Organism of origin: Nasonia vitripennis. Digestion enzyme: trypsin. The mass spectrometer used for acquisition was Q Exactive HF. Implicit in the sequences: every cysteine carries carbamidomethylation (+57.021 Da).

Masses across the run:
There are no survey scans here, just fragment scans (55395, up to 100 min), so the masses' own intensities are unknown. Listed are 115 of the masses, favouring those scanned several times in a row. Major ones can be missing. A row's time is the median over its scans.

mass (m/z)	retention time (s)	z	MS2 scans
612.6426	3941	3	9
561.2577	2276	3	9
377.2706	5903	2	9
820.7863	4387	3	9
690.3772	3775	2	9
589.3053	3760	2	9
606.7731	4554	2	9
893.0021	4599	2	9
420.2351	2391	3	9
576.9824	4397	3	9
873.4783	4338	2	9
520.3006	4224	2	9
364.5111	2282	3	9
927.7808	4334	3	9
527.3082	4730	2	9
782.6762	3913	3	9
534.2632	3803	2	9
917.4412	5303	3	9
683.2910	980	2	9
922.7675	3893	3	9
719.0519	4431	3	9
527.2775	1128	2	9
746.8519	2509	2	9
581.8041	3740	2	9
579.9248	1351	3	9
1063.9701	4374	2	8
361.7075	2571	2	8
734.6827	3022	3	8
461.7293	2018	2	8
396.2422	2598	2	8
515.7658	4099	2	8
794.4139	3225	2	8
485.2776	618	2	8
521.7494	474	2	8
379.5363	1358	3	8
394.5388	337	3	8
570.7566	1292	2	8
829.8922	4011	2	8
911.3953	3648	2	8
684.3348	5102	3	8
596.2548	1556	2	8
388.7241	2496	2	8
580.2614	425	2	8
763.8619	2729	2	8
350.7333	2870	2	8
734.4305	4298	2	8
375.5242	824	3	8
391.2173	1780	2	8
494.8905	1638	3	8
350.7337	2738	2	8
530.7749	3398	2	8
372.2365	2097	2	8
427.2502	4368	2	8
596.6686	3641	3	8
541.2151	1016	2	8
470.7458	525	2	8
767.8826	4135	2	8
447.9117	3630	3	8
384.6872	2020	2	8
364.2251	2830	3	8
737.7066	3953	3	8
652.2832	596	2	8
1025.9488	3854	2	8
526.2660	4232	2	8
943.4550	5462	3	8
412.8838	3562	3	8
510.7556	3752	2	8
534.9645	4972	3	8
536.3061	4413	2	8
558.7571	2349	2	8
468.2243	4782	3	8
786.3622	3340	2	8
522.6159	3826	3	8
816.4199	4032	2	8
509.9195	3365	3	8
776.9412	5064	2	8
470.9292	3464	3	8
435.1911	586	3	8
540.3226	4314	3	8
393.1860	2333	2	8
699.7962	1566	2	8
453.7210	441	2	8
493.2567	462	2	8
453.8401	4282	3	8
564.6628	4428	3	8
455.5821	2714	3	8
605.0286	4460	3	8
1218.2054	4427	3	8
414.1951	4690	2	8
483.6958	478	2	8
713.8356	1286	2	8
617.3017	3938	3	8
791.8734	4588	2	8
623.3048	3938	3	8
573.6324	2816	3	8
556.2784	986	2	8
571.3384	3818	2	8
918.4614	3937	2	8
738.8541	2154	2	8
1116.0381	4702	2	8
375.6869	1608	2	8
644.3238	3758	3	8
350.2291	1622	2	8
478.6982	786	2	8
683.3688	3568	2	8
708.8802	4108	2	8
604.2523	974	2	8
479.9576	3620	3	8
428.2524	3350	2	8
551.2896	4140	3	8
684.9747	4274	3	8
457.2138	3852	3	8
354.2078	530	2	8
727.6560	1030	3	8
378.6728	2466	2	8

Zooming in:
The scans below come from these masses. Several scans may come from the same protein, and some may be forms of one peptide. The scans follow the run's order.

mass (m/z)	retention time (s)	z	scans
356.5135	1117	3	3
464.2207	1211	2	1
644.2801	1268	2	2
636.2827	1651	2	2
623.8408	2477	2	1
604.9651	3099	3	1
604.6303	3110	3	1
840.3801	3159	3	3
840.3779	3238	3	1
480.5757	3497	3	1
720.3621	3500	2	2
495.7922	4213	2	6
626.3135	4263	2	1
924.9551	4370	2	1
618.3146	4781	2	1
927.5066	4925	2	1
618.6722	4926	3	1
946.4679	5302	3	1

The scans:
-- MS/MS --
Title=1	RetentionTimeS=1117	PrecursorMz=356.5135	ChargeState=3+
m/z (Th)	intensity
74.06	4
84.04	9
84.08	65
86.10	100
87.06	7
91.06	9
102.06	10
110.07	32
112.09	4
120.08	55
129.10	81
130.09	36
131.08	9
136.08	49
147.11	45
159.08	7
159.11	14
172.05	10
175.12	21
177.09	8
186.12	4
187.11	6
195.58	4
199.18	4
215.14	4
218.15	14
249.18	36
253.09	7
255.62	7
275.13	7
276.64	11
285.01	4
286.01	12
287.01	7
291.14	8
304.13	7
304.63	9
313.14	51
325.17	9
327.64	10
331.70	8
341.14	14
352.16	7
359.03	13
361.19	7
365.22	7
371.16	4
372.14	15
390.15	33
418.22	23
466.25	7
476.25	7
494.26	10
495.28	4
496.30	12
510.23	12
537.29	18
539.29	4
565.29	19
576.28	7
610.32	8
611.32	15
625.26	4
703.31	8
Top candidate: DHHIAEFAK
Conf.: 0.99
Protein: Pyruvate dehydrogenase E1 component subunit beta (100120848, A0A7M7LM47)
Peak identities:
ion	m/z
y_1++	74.06
imm. E-H2O	84.04
imm. K-NH3	84.08
imm. L/I	86.10
imm. E	102.06
imm. H	110.07
imm. F	120.08
y_1-H2O+	129.10
y_1-NH3+	130.09
y_1+	147.11
b_3++	195.58
y_2+	218.15
b_2+	253.09
b_6++	352.16
y_3+	365.22
b_3-H2O+	372.14
b_3+	390.15
y_4-H2O+	476.25
y_4+	494.26
b_6+	703.31

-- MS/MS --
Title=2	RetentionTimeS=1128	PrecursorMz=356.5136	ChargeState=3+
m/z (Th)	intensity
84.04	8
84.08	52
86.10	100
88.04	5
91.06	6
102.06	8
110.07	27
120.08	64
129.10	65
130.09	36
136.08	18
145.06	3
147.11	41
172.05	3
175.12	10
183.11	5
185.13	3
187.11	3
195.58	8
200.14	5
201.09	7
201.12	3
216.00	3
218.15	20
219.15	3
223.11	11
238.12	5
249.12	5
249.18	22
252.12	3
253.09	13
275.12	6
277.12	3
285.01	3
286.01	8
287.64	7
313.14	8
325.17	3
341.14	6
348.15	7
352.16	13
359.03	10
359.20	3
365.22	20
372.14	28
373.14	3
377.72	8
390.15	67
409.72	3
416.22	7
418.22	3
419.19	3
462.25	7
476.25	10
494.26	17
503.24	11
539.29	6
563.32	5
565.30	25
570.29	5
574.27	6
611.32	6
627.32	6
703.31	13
The same precursor as scan 1 and at about the same time. The peaks in common include scan 1's b_3+, b_3++, b_6+, b_6++, y_1+, y_2+, y_3+ and y_4+.
Top candidate: DHHIAEFAK
Conf.: 0.99
Protein: Pyruvate dehydrogenase E1 component subunit beta (100120848, A0A7M7LM47)
Peak identities:
ion	m/z
imm. E-H2O	84.04
imm. K-NH3	84.08
imm. L/I	86.10
a_1+	88.04
imm. E	102.06
imm. H	110.07
imm. F	120.08
y_1-H2O+	129.10
y_1-NH3+	130.09
y_1+	147.11
y_3++	183.11
int. IA	185.13
b_3++	195.58
y_2-H2O+	200.14
int. AE	201.09
y_2-NH3+	201.12
y_2+	218.15
y_2+ iso1	219.15
int. EF-CO	249.12
b_4++	252.12
b_2+	253.09
int. HH	275.12
int. EF	277.12
b_5++	287.64
int. AEF	348.15
b_6++	352.16
y_3+	365.22
b_3-H2O+	372.14
b_3+	390.15
int. AEFA	419.19
y_4-H2O+	476.25
y_4+	494.26
b_4+	503.24
y_5+	565.30
b_5+	574.27
b_6+	703.31

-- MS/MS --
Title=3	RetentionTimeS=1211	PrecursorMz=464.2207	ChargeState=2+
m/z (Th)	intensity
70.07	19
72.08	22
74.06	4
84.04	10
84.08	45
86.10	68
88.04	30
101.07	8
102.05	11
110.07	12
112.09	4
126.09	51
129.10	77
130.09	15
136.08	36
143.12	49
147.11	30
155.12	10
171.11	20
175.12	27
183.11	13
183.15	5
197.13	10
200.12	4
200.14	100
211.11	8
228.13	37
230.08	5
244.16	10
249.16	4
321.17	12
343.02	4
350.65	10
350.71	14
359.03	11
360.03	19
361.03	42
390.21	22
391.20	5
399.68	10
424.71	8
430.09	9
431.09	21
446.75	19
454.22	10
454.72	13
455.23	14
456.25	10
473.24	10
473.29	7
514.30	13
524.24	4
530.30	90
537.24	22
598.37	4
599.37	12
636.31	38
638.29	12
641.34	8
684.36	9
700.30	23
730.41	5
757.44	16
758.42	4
Top candidate: NLYM(+15.99)SAGR
Conf.: 0.99
Protein: Pyruvate dehydrogenase E1 component subunit beta (100120848, A0A7M7LM47)
Peak identities:
ion	m/z
imm. L/I	86.10
imm. R-NH3	112.09
imm. Y	136.08
y_1+	175.12
a_2+	200.14
b_2-NH3+	211.11
b_2+	228.13
y_6++	350.65
y_4+	390.21
b_3+	391.20
y_5-CH4SO+	473.24
y_5+	537.24
y_6-CH4SO+	636.31
y_6+	700.30

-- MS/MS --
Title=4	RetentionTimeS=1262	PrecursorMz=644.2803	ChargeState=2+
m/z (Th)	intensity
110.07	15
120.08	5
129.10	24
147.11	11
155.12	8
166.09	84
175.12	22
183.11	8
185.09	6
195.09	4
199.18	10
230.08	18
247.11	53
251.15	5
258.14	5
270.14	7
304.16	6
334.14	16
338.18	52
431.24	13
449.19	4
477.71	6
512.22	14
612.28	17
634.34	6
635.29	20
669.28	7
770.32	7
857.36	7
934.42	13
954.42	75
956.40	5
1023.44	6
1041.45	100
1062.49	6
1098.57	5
Top candidate: VM(+15.99)SPSTSEDYR
Conf.: 0.99
Protein: Pyruvate dehydrogenase E1 component subunit beta (100120848, A0A7M7LM47)
Peak identities:
ion	m/z
y_1+	175.12
b_2-CH4SO+	183.11
int. SP	185.09
b_2+	247.11
b_3-CH4SO+	270.14
b_3+	334.14
y_2+	338.18
y_8++	477.71
y_9-H2O++	512.22
parent-CH4SO++	612.28
y_5+	669.28
y_6+	770.32
y_7+	857.36
y_8+	954.42
y_9-H2O+	1023.44
y_9+	1041.45

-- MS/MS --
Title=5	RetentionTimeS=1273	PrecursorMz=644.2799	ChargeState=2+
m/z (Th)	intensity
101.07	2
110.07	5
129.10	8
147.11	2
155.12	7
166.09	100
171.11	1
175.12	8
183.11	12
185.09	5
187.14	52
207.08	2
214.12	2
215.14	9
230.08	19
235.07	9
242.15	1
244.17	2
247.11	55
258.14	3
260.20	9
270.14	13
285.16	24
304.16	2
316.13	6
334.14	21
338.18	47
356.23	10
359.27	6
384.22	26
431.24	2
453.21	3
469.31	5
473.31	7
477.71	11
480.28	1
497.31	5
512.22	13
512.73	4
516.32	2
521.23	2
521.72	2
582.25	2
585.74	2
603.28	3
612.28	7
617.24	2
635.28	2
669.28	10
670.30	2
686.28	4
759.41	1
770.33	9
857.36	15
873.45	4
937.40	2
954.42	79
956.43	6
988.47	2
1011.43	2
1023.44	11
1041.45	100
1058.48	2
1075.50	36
Same precursor as scan 4 and at about the same time. Shared peaks include scan 4's y_1+, y_2+, y_5+, y_6+, y_7+, y_8+, y_8++ and y_9+.
Top candidate: VM(+15.99)SPSTSEDYR
Conf.: 0.99
Protein: Pyruvate dehydrogenase E1 component subunit beta (100120848, A0A7M7LM47)
Peak identities:
ion	m/z
y_1+	175.12
b_2-CH4SO+	183.11
int. SP	185.09
int. M(+15.99)S-CO	207.08
int. M(+15.99)S	235.07
b_2+	247.11
b_3-CH4SO+	270.14
b_3-H2O+	316.13
b_3+	334.14
y_2+	338.18
y_3+	453.21
y_8++	477.71
y_9-H2O++	512.22
y_9++	521.23
y_4+	582.25
y_10-H2O++	585.74
parent-CH4SO++	612.28
int. PSTSED	617.24
parent-H2O++	635.28
y_5+	669.28
y_6+	770.33
y_7+	857.36
y_8-NH3+	937.40
y_8+	954.42
y_9-H2O+	1023.44
y_9+	1041.45

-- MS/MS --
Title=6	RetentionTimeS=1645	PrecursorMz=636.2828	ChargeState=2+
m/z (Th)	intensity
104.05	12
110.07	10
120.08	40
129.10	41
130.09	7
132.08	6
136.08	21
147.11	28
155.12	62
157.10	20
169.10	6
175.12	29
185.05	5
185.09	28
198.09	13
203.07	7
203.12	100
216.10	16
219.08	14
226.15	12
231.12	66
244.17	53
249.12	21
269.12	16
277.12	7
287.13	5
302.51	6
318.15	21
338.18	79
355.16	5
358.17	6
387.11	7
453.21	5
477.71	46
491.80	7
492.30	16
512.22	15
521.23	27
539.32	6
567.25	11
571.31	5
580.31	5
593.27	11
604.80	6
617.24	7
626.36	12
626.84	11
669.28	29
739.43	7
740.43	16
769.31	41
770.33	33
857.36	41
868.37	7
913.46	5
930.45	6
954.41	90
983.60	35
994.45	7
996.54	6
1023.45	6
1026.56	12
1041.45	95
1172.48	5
Relative to scan 5, this peptide measures about 15.99 Da lighter. Shared peaks include scan 5's y_3+, y_5+, y_6+, y_7+, y_8+, y_8++, y_9+ and y_9++. Moved by the same mass: scan 5's b_2+ to 231.12, b_3+ to 318.15.
Top candidate: VMSPSTSEDYR
Conf.: 0.99
Protein: Pyruvate dehydrogenase E1 component subunit beta (100120848, A0A7M7LM47)
Peak identities:
ion	m/z
imm. M	104.05
imm. Y	136.08
int. SP-CO	157.10
y_1+	175.12
int. SP	185.09
a_2+	203.12
int. MS	219.08
b_2+	231.12
b_3+	318.15
y_2+	338.18
y_3+	453.21
y_8++	477.71
y_9-H2O++	512.22
y_9++	521.23
y_5+	669.28
y_6+	770.33
y_7+	857.36
y_8+	954.41
y_9+	1041.45
y_10+	1172.48

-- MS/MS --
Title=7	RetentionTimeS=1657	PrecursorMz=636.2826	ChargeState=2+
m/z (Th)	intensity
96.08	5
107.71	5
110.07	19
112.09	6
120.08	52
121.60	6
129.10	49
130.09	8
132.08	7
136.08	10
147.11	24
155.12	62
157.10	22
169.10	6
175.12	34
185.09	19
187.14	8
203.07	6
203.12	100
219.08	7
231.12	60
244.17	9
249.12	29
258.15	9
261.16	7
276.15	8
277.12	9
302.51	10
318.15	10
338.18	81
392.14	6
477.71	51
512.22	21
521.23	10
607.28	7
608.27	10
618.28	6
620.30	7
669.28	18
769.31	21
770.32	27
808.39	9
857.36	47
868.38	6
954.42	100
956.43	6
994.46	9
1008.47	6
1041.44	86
Same precursor as scan 6 and at about the same time. The peaks in common include that scan's y_2+, y_5+, y_6+, y_7+, y_8+, y_8++, y_9+ and y_9++.
Top candidate: VMSPSTSEDYR
Conf.: 0.99
Protein: Pyruvate dehydrogenase E1 component subunit beta (100120848, A0A7M7LM47)
Peak identities:
ion	m/z
imm. R-NH3	112.09
imm. Y	136.08
int. SP-CO	157.10
y_1+	175.12
int. SP	185.09
a_2+	203.12
int. MS	219.08
b_2+	231.12
b_3+	318.15
y_2+	338.18
y_8++	477.71
y_9-H2O++	512.22
y_9++	521.23
y_5+	669.28
y_6+	770.32
y_7+	857.36
y_8+	954.42
y_9+	1041.44

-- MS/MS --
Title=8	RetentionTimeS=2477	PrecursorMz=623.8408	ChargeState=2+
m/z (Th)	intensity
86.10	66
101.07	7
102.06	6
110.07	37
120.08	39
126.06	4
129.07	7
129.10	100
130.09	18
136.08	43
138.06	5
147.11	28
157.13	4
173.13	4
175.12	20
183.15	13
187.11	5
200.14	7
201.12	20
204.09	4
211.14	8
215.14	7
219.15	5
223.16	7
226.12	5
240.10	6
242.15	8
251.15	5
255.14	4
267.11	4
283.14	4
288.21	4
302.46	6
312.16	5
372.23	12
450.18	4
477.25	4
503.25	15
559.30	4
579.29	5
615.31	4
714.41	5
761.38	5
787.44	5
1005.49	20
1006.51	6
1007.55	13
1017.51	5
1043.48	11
Top candidate: unassigned

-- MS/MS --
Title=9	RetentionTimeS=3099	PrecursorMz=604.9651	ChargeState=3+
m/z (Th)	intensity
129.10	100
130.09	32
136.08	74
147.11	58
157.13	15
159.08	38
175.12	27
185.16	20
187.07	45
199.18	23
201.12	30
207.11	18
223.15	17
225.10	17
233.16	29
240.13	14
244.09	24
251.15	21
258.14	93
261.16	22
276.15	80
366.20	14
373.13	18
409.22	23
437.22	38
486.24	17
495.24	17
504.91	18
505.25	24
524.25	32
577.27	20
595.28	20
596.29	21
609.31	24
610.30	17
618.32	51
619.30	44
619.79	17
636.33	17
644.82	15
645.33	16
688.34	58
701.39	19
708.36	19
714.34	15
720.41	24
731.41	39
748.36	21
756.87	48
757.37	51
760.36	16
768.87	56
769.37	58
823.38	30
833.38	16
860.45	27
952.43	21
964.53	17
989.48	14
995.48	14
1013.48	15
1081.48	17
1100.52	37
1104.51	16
Top candidate: DALHSALDEELARDEK picked at isotope +1
Conf.: 0.99
Protein: Pyruvate dehydrogenase E1 component subunit beta (100120848, A0A7M7LM47)
Peak identities:
ion	m/z
y_1-H2O+	129.10
y_1-NH3+	130.09
y_1+	147.11
a_2+	159.08
b_2+	187.07
int. LH-CO	223.15
int. HS	225.10
int. LH	251.15
y_2-H2O+	258.14
y_2+	276.15
y_6++	366.20
a_4+	409.22
b_4+	437.22
y_8-H2O++	486.24
y_8++	495.24
y_13+++	504.91
y_13+++ iso1	505.25
b_5+	524.25
b_6-H2O+	577.27
b_6+	595.28
b_6+ iso1	596.29
y_10++	609.31
y_5+	618.32
y_11++	644.82
y_11++ iso1	645.33
y_12++	688.34
b_7+	708.36
y_6+	731.41
y_13-NH3++	748.36
y_13++	756.87
y_13++ iso1	757.37
b_14-NH3++	760.36
b_14++	768.87
b_14++ iso1	769.37
b_8+	823.38
b_15++	833.38
y_7+	860.45
b_9+	952.43
y_8+	989.48
b_10+	1081.48
y_9+	1104.51

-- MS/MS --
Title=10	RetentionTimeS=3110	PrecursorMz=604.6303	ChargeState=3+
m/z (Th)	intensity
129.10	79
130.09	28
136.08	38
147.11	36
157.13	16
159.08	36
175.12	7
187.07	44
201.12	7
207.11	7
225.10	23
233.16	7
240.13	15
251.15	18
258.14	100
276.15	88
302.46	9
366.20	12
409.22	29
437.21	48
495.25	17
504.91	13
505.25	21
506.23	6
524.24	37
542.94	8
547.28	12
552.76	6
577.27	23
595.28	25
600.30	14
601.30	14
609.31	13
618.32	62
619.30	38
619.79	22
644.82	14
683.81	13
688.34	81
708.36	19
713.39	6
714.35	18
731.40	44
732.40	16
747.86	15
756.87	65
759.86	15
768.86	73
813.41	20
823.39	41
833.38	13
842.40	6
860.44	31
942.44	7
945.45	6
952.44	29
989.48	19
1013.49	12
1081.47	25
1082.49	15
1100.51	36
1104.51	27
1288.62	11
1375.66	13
Top candidate: DALHSALDEELARDEK
Conf.: 0.99
Protein: Pyruvate dehydrogenase E1 component subunit beta (100120848, A0A7M7LM47)
Peak identities:
ion	m/z
y_1-H2O+	129.10
y_1-NH3+	130.09
y_1+	147.11
a_2+	159.08
b_2+	187.07
int. HS	225.10
int. LH	251.15
y_2-H2O+	258.14
y_2+	276.15
y_6++	366.20
a_4+	409.22
b_4+	437.21
y_8++	495.25
y_13+++	504.91
y_13+++ iso1	505.25
b_5-H2O+	506.23
b_5+	524.24
y_4+	547.28
y_9++	552.76
b_6-H2O+	577.27
b_6+	595.28
y_5-H2O+	600.30
y_5-NH3+	601.30
y_5+	618.32
y_11++	644.82
y_12++	688.34
b_7+	708.36
y_6-H2O+	713.39
y_6+	731.40
y_13-H2O++	747.86
y_13++	756.87
b_14-H2O++	759.86
b_14++	768.86
y_14++	813.41
b_8+	823.39
b_15++	833.38
y_7+	860.44
b_9+	952.44
y_8+	989.48
b_10+	1081.47
y_9+	1104.51
y_11+	1288.62
y_12+	1375.66

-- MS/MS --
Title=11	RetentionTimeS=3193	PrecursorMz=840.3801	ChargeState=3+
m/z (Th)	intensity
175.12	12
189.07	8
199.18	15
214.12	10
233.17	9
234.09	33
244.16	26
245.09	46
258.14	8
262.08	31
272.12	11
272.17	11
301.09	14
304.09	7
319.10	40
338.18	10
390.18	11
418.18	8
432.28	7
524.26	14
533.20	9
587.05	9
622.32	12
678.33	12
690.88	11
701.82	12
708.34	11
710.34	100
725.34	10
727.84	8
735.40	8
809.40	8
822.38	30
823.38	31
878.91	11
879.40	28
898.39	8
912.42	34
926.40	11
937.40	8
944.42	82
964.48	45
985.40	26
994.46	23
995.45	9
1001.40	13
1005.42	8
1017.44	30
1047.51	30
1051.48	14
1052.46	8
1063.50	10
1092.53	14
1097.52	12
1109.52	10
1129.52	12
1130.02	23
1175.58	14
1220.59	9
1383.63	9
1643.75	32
Top candidate: CTGVDVPM(+15.99)PYSEKIEYECTPK
Conf.: 0.90
Protein: Pyruvate dehydrogenase E1 component subunit beta (100120848, A0A7M7LM47)
Peak identities:
ion	m/z
a_2+	234.09
y_2+	244.16
int. TGV	258.14
b_2+	262.08
int. GVD	272.12
b_3-H2O+	301.09
b_3+	319.10
y_6-H2O++	390.18
b_4+	418.18
b_5+	533.20
y_13++	822.38
y_7+	926.40
y_15++	944.42
y_17++	1051.48
y_19-CH4SO++	1097.52
y_19++	1129.52
y_19++ iso1	1130.02
y_11+	1383.63
y_13+	1643.75

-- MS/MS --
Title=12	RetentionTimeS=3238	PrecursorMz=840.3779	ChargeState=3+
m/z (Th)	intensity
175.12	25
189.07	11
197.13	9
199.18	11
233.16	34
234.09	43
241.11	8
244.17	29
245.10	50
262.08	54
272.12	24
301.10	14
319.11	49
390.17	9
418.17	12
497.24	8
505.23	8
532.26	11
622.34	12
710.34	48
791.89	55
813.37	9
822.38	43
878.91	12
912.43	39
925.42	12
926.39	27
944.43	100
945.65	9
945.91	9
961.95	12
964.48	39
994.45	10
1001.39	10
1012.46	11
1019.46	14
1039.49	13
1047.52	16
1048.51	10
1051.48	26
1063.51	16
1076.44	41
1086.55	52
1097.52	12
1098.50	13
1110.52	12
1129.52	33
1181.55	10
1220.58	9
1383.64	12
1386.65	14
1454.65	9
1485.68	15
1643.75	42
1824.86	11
The same precursor as scan 11. The peaks in common include scan 11's y_2+, y_7+, y_11+, y_13+, y_13++, y_15++, y_17++ and y_19++.
Top candidate: CTGVDVPM(+15.99)PYSEKIEYECTPK
Conf.: 0.90
Protein: Pyruvate dehydrogenase E1 component subunit beta (100120848, A0A7M7LM47)
Peak identities:
ion	m/z
int. VP	197.13
a_2+	234.09
y_2+	244.17
int. PM(+15.99)	245.10
b_2+	262.08
int. GVD	272.12
b_3-H2O+	301.10
b_3+	319.11
y_6-H2O++	390.17
b_4+	418.17
y_13-H2O++	813.37
y_13++	822.38
y_15-CH4SO++	912.43
y_7+	926.39
y_15++	944.43
y_17++	1051.48
y_19-CH4SO++	1097.52
y_19++	1129.52
y_11+	1383.64
y_13+	1643.75

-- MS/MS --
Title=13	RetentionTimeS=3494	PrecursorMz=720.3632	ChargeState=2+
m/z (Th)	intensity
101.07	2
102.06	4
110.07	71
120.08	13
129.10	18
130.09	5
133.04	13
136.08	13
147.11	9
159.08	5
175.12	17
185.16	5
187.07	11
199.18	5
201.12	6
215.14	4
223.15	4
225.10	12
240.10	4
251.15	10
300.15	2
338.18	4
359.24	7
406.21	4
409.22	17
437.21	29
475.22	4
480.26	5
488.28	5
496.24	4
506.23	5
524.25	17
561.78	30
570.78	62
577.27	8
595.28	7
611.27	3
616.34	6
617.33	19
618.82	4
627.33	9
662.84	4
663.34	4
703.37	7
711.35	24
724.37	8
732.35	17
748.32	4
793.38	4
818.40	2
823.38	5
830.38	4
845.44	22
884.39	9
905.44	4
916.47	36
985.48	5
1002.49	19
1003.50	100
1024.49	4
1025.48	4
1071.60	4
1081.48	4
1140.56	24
Relative to scan 10, the neutral mass is about 372.16 Da lighter. Shared peaks include that scan's b_2+, b_4+, b_5+, b_6+, b_8+ and b_10+. Moved by the same mass: that scan's y_4+ to 175.12 (y_1+ here), y_6+ to 359.24 (y_3+ here), y_7+ to 488.28 (y_4+ here), y_8+ to 617.33 (y_5+ here), y_9+ to 732.35 (y_6+ here).
Top candidate: DALHSALDEELAR
Conf.: 0.99
Protein: Pyruvate dehydrogenase E1 component subunit beta (100120848, A0A7M7LM47)
Peak identities:
ion	m/z
imm. E	102.06
imm. H	110.07
a_2+	159.08
y_1+	175.12
b_2+	187.07
int. HS	225.10
b_3+	300.15
y_3+	359.24
a_4+	409.22
b_4+	437.21
y_4+	488.28
b_5-H2O+	506.23
b_5+	524.25
y_10-H2O++	561.78
y_10++	570.78
b_6-H2O+	577.27
b_6+	595.28
y_5+	617.33
y_11-NH3++	618.82
y_11++	627.33
y_12++	662.84
y_12++ iso1	663.34
parent-H2O++	711.35
y_6+	732.35
b_8+	823.38
y_7+	845.44
y_8+	916.47
y_9-H2O+	985.48
y_9+	1003.50
b_10+	1081.48
y_10+	1140.56
Looks chimeric with: LHSTDGICLCPSDSPICVK, charge 3, m/z 720.33; its peaks: y_1+ 147.11, b_2+ 251.15, b_3+ 338.18, y_3+ 406.21, b_6+ 611.27, b_7+ 724.37, y_7+ 818.40, b_8+ 884.39, y_8+ 905.44, y_9+ 1002.49

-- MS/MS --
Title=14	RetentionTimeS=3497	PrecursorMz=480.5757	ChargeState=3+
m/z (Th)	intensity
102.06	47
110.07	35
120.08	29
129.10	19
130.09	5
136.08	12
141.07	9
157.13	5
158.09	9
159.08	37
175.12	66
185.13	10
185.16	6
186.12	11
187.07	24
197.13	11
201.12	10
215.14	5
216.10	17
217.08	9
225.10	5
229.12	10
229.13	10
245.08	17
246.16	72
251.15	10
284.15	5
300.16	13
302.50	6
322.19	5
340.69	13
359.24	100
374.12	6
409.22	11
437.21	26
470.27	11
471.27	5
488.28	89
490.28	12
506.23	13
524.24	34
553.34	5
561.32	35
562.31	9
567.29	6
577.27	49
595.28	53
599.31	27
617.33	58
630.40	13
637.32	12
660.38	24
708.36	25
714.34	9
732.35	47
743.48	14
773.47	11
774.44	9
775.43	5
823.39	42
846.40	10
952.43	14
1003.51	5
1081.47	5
The same neutral mass as scan 13, in a different charge state and at about the same time. The peaks in common include scan 13's b_8+, b_10+, y_1+, y_3+, y_4+, y_5+, y_6+ and y_9+.
Top candidate: DALHSALDEELAR
Conf.: 0.99
Protein: Pyruvate dehydrogenase E1 component subunit beta (100120848, A0A7M7LM47)
Peak identities:
ion	m/z
imm. E	102.06
imm. H	110.07
int. AL-CO	157.13
y_1-NH3+	158.09
a_2+	159.08
y_1+	175.12
int. AL	185.13
b_2+	187.07
int. LD-CO	201.12
int. DE-CO	217.08
int. HS	225.10
int. LD	229.12
y_2-NH3+	229.13
int. DE	245.08
y_2+	246.16
int. LH	251.15
b_3+	300.16
int. ALH	322.19
y_3+	359.24
int. DEE	374.12
a_4+	409.22
b_4+	437.21
y_4-H2O+	470.27
y_4+	488.28
b_5-H2O+	506.23
b_5+	524.24
a_6+	567.29
b_6-H2O+	577.27
b_6+	595.28
y_5-H2O+	599.31
y_5+	617.33
b_7+	708.36
y_6-H2O+	714.34
y_6+	732.35
b_8+	823.39
b_9+	952.43
y_9+	1003.51
b_10+	1081.47
Looks chimeric with: GELVALMAR, charge 2, m/z 480.27; its peaks: y_4+ 490.28, y_5+ 561.32, y_6+ 660.38, y_7+ 773.47

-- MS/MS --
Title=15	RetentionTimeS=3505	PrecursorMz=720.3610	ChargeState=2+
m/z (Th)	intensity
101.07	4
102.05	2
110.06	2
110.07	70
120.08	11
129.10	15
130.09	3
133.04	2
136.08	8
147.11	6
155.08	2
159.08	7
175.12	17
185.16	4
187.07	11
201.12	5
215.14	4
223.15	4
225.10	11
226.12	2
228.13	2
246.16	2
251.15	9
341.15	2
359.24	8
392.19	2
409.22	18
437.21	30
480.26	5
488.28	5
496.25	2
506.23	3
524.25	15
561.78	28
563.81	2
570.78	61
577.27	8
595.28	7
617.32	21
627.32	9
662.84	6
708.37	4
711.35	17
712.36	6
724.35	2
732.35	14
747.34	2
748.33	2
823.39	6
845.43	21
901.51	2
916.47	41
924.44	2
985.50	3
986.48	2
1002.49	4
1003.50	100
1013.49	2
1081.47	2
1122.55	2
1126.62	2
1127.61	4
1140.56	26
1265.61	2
The same neutral mass as scan 14, at another charge and at about the same time. The peaks in common include scan 14's b_10+, y_1+, y_2+, y_3+, y_4+, y_5+, y_6+ and y_9+.
Top candidate: DALHSALDEELAR
Conf.: 0.99
Protein: Pyruvate dehydrogenase E1 component subunit beta (100120848, A0A7M7LM47)
Peak identities:
ion	m/z
imm. E	102.05
imm. H	110.07
a_2+	159.08
y_1+	175.12
b_2+	187.07
int. LH-CO	223.15
int. HS	225.10
y_2+	246.16
int. LH	251.15
y_3+	359.24
a_4+	409.22
b_4+	437.21
y_4+	488.28
a_5+	496.25
b_5-H2O+	506.23
b_5+	524.25
y_10-H2O++	561.78
y_10++	570.78
b_6-H2O+	577.27
b_6+	595.28
y_5+	617.32
y_11++	627.32
y_12++	662.84
b_7+	708.37
parent-H2O++	711.35
y_6+	732.35
b_8+	823.39
y_7+	845.43
y_8+	916.47
y_9-H2O+	985.50
y_9-NH3+	986.48
y_9+	1003.50
b_10+	1081.47
y_10-H2O+	1122.55
y_10+	1140.56
b_12+	1265.61

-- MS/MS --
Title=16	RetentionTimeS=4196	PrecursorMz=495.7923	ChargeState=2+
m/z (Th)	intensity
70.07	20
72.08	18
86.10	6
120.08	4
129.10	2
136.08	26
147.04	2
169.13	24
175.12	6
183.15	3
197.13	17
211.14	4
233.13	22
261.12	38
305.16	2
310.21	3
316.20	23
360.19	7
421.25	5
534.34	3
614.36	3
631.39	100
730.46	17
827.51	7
Top candidate: YPVPIVFR
Conf.: 0.99
Protein: Pyruvate dehydrogenase E1 component subunit beta (100120848, A0A7M7LM47)
Peak identities:
ion	m/z
imm. P	70.07
imm. V	72.08
imm. L/I	86.10
imm. F	120.08
imm. Y	136.08
int. PV-CO	169.13
y_1+	175.12
int. PI-CO	183.15
int. PV	197.13
int. PI	211.14
a_2+	233.13
b_2+	261.12
y_2-NH3+	305.16
int. VPI	310.21
y_5++	316.20
b_3+	360.19
y_3+	421.25
y_4+	534.34
y_5-NH3+	614.36
y_5+	631.39
y_6+	730.46
y_7+	827.51

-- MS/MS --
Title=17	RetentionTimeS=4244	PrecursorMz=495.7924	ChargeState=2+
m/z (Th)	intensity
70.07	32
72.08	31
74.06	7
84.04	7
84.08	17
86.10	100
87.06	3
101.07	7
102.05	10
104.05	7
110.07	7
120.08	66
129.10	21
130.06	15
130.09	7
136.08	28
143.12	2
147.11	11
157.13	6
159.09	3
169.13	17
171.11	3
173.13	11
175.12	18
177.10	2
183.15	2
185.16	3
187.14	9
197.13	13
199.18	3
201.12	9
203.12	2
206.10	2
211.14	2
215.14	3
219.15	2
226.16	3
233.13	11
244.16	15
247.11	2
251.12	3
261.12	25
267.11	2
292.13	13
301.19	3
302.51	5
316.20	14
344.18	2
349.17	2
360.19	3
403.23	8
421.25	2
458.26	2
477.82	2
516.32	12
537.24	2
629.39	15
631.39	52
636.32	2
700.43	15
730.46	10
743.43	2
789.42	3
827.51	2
Same precursor as scan 16. The peaks in common include scan 16's b_2+, b_3+, y_1+, y_3+, y_5+, y_5++, y_6+ and y_7+.
Top candidate: YPVPIVFR
Conf.: 0.99
Protein: Pyruvate dehydrogenase E1 component subunit beta (100120848, A0A7M7LM47)
Peak identities:
ion	m/z
imm. P	70.07
imm. V	72.08
imm. L/I	86.10
imm. F	120.08
imm. Y	136.08
int. PV-CO	169.13
y_1+	175.12
int. PI-CO	183.15
int. PV	197.13
int. PI	211.14
a_2+	233.13
b_2+	261.12
y_5++	316.20
b_3+	360.19
y_3+	421.25
y_5+	631.39
y_6+	730.46
y_7+	827.51

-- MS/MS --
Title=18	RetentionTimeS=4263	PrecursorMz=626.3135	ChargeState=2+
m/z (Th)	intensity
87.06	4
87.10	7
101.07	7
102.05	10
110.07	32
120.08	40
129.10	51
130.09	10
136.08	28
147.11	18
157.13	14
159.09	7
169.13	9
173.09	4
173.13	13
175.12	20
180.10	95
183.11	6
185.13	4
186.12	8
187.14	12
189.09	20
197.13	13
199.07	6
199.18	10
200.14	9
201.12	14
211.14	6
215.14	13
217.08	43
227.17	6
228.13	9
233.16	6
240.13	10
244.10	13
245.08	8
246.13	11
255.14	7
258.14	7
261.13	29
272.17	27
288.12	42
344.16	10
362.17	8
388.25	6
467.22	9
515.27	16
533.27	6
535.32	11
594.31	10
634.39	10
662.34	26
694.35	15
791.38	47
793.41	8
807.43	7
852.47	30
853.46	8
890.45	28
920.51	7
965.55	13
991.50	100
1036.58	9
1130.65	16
Top candidate: LM(+15.99)TVEFGWPR
Conf.: 0.99
Protein: Pyruvate dehydrogenase E1 component subunit beta (100120848, A0A7M7LM47)
Peak identities:
ion	m/z
imm. E	102.05
imm. F	120.08
imm. W	159.09
y_1+	175.12
b_2-CH4SO+	197.13
y_2-NH3+	255.14
b_2+	261.13
y_2+	272.17
b_3-H2O+	344.16
b_3+	362.17
y_4+	515.27
y_5+	662.34
y_6+	791.38
y_7+	890.45
y_8+	991.50
Looks chimeric with: EDTITGKPLLLNIEYR, charge 3, m/z 625.68; its peaks: b_2+ 245.08, y_3+ 467.22, y_5+ 694.35, y_6+ 807.43, y_7+ 920.51, y_9+ 1130.65

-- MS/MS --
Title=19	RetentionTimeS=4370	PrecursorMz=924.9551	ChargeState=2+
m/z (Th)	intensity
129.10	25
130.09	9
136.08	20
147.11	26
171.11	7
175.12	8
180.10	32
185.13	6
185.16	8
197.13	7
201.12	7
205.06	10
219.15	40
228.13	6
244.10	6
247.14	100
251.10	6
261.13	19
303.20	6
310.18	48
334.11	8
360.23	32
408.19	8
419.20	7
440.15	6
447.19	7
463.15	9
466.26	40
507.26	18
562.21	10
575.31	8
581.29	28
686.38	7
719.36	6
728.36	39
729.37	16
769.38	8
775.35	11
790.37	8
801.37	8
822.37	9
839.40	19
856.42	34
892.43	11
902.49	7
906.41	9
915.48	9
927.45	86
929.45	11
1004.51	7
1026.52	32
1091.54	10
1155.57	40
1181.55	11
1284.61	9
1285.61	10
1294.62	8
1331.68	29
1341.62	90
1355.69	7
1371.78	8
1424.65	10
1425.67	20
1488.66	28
Top candidate: VFIM(+15.99)GEEVAQFDGVYK picked at isotope +1
Conf.: 0.99
Protein: Pyruvate dehydrogenase E1 component subunit beta (100120848, A0A7M7LM47)
Peak identities:
ion	m/z
y_1-H2O+	129.10
y_1-NH3+	130.09
imm. Y	136.08
y_1+	147.11
int. VA	171.11
int. M(+15.99)G	205.06
a_2+	219.15
b_2+	247.14
int. IM(+15.99)	261.13
y_2+	310.18
int. M(+15.99)GE	334.11
b_3+	360.23
int. FIM(+15.99)	408.19
int. IM(+15.99)GE	447.19
int. M(+15.99)GEE	463.15
y_4+	466.26
b_4+	507.26
y_5+	581.29
y_6+	728.36
y_14-CH4SO++	769.38
y_14++	801.37
b_7+	822.37
y_7-NH3+	839.40
y_7+	856.42
y_8+	927.45
y_9+	1026.52
y_10+	1155.57
y_11+	1284.61
y_11+ iso1	1285.61
y_12+	1341.62
y_13+	1488.66

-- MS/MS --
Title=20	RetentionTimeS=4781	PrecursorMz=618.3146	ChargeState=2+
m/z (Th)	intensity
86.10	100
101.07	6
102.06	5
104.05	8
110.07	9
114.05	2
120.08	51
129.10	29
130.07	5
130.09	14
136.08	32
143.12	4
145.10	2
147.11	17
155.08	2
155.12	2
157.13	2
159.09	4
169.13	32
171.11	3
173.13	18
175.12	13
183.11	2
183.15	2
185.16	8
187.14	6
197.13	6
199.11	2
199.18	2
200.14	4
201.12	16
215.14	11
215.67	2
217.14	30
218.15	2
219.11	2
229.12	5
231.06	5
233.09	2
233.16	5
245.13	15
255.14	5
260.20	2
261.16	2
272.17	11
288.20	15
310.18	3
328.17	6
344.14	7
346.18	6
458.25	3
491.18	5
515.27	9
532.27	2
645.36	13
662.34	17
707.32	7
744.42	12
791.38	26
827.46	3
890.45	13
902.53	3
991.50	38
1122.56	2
Compared with scan 18, this peptide measures about 16.00 Da lighter. Shared peaks include that scan's y_1+, y_2+, y_4+, y_5+, y_6+, y_7+ and y_8+. Moved by the same mass: scan 18's b_2+ to 245.13, b_3+ to 346.18.
Top candidate: LMTVEFGWPR
Conf.: 0.99
Protein: Pyruvate dehydrogenase E1 component subunit beta (100120848, A0A7M7LM47)
Peak identities:
ion	m/z
imm. L/I	86.10
imm. E	102.06
imm. M	104.05
imm. F	120.08
imm. W	159.09
int. TV-CO	173.13
y_1+	175.12
int. TV-H2O	183.11
int. TV	201.12
a_2+	217.14
int. VE	229.12
int. MT	233.09
b_2+	245.13
y_2-NH3+	255.14
y_2+	272.17
b_3-H2O+	328.17
b_3+	346.18
y_3+	458.25
y_4+	515.27
y_5+	662.34
y_6+	791.38
y_7+	890.45
y_8+	991.50

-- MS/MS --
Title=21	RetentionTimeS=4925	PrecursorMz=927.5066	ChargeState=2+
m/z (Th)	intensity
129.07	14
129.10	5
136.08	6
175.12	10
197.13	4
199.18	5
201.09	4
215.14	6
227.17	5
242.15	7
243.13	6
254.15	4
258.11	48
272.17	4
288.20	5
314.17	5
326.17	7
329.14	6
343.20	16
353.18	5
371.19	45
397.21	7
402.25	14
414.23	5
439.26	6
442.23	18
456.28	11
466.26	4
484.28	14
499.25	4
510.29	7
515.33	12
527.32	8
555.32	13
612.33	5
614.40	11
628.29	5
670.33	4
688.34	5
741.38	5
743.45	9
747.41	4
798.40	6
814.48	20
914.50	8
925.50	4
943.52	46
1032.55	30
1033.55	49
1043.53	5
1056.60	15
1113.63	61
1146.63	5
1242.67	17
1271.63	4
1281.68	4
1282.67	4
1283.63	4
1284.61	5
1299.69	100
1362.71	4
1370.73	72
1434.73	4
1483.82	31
Top candidate: GAEILAGEGIEAEVINLR
Conf.: 0.99
Protein: Pyruvate dehydrogenase E1 component subunit beta (100120848, A0A7M7LM47)
Peak identities:
ion	m/z
b_2+	129.07
y_1+	175.12
int. IL-CO	199.18
int. AE	201.09
int. EI-CO	215.14
int. IL	227.17
int. LAG	242.15
int. EI	243.13
b_3+	258.11
y_2+	288.20
int. AEI	314.17
a_4+	343.20
b_4-H2O+	353.18
b_4+	371.19
y_3+	402.25
a_5+	456.28
b_5-H2O+	466.26
b_5+	484.28
y_4+	515.33
a_6+	527.32
b_6+	555.32
b_7+	612.33
y_5+	614.40
b_8+	741.38
y_6+	743.45
b_9+	798.40
y_7+	814.48
y_8+	943.52
y_9+	1056.60
y_10+	1113.63
y_11+	1242.67
y_12-H2O+	1281.68
y_12-NH3+	1282.67
y_12+	1299.69
y_13+	1370.73
b_15-H2O+	1434.73
y_14+	1483.82

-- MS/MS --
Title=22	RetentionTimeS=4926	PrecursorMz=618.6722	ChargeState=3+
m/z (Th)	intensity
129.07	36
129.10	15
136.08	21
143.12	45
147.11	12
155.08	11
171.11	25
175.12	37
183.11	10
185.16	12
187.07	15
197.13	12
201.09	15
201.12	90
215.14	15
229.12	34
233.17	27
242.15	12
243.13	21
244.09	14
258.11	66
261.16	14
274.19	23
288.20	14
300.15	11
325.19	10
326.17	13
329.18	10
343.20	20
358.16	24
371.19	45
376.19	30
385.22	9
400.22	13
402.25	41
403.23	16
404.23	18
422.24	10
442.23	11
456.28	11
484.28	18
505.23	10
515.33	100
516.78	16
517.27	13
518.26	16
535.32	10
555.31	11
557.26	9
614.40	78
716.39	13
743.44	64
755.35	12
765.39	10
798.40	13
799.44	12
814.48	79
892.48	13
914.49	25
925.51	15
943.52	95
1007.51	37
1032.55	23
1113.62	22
Same neutral mass as scan 21, in a different charge state and at about the same time. Recurring here: scan 21's y_2+, y_3+, y_4+, y_5+, y_6+, y_7+, y_8+ and y_10+.
Top candidate: GAEILAGEGIEAEVINLR
Conf.: 0.99
Protein: Pyruvate dehydrogenase E1 component subunit beta (100120848, A0A7M7LM47)
Peak identities:
ion	m/z
b_2+	129.07
int. GI-CO	143.12
int. GI	171.11
y_1+	175.12
int. GE	187.07
int. EV-CO	201.12
int. EI-CO	215.14
int. EV	229.12
int. LAG	242.15
int. EI	243.13
int. GEG	244.09
b_3+	258.11
y_2+	288.20
int. EGI	300.15
a_4+	343.20
b_4+	371.19
y_3-NH3+	385.22
y_3+	402.25
a_5+	456.28
b_5+	484.28
y_4+	515.33
y_5+	614.40
y_6+	743.44
b_9+	798.40
y_7+	814.48
y_8-H2O+	925.51
y_8+	943.52
y_10+	1113.62

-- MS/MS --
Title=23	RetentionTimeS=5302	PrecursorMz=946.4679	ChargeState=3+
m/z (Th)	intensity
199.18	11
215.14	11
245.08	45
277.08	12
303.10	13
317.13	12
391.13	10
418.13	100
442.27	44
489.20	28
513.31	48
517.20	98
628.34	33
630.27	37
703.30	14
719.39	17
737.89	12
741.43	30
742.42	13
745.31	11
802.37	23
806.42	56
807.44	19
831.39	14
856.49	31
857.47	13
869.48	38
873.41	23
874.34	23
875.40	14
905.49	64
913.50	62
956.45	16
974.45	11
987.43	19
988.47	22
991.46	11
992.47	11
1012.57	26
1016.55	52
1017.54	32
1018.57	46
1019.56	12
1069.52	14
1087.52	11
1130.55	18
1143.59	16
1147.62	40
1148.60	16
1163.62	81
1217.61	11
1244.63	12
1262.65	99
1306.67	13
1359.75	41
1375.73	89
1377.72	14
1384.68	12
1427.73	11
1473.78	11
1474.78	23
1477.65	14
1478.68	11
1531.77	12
Top candidate: CGVGSEIVATIM(+15.99)EN(+0.98)PVFFQLDAPAVR
Conf.: 0.50
Other candidates: CGVGSEIVATIM(+15.99)ENPVFFQLDAPAVR picked at isotope +1 (prob. 0.35)
Either deamidation, or the instrument picked a heavier isotope.
Protein: Pyruvate dehydrogenase E1 component subunit beta (100120848, A0A7M7LM47)
Peak identities, assuming the first:
ion	m/z
b_3+	317.13
y_4+	442.27
y_5+	513.31
y_6+	628.34
b_7+	703.30
y_13++	737.89
y_7+	741.43
b_8+	802.37
y_8+	869.48
b_9+	873.41
b_10-H2O+	956.45
b_10+	974.45
y_9+	1016.55
b_11-H2O+	1069.52
y_10+	1163.62
y_12+	1359.75
y_13+	1474.78
b_14+	1478.68

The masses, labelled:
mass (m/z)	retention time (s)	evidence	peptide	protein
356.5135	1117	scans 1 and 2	DHHIAEFAK	Pyruvate dehydrogenase E1 component subunit beta (A0A7M7LM47)
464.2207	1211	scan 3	NLYM(+15.99)SAGR	Pyruvate dehydrogenase E1 component subunit beta (A0A7M7LM47)
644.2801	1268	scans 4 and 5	VM(+15.99)SPSTSEDYR	Pyruvate dehydrogenase E1 component subunit beta (A0A7M7LM47)
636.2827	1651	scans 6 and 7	VMSPSTSEDYR	Pyruvate dehydrogenase E1 component subunit beta (A0A7M7LM47)
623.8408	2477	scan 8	no label	-
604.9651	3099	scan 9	DALHSALDEELARDEK picked at isotope +1	Pyruvate dehydrogenase E1 component subunit beta (A0A7M7LM47)
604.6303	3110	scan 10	DALHSALDEELARDEK	Pyruvate dehydrogenase E1 component subunit beta (A0A7M7LM47)
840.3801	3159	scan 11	CTGVDVPM(+15.99)PYSEKIEYECTPK	Pyruvate dehydrogenase E1 component subunit beta (A0A7M7LM47)
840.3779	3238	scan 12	CTGVDVPM(+15.99)PYSEKIEYECTPK	Pyruvate dehydrogenase E1 component subunit beta (A0A7M7LM47)
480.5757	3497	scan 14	DALHSALDEELAR	Pyruvate dehydrogenase E1 component subunit beta (A0A7M7LM47)
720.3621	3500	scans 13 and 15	DALHSALDEELAR	Pyruvate dehydrogenase E1 component subunit beta (A0A7M7LM47)
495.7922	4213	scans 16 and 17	YPVPIVFR	Pyruvate dehydrogenase E1 component subunit beta (A0A7M7LM47)
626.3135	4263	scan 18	LM(+15.99)TVEFGWPR	Pyruvate dehydrogenase E1 component subunit beta (A0A7M7LM47)
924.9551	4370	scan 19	VFIM(+15.99)GEEVAQFDGVYK picked at isotope +1	Pyruvate dehydrogenase E1 component subunit beta (A0A7M7LM47)
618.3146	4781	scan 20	LMTVEFGWPR	Pyruvate dehydrogenase E1 component subunit beta (A0A7M7LM47)
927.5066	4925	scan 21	GAEILAGEGIEAEVINLR	Pyruvate dehydrogenase E1 component subunit beta (A0A7M7LM47)
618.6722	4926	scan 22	GAEILAGEGIEAEVINLR	Pyruvate dehydrogenase E1 component subunit beta (A0A7M7LM47)
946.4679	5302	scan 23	CGVGSEIVATIM(+15.99)EN(+0.98)PVFFQLDAPAVR (uncertain)	Pyruvate dehydrogenase E1 component subunit beta (A0A7M7LM47)

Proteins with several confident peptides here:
- Scans 1, 2, 3, 4, 5, 6, 7, 9, 10, 11, 12, 13, 14, 15, 16, 17, 18, 19, 20, 21, 22 and 23: 11 peptides of Pyruvate dehydrogenase E1 component subunit beta (100120848, A0A7M7LM47). These scans cover residues 35-66, 128-143, 172-182, 250-267 and 287-352 of its 359 residues.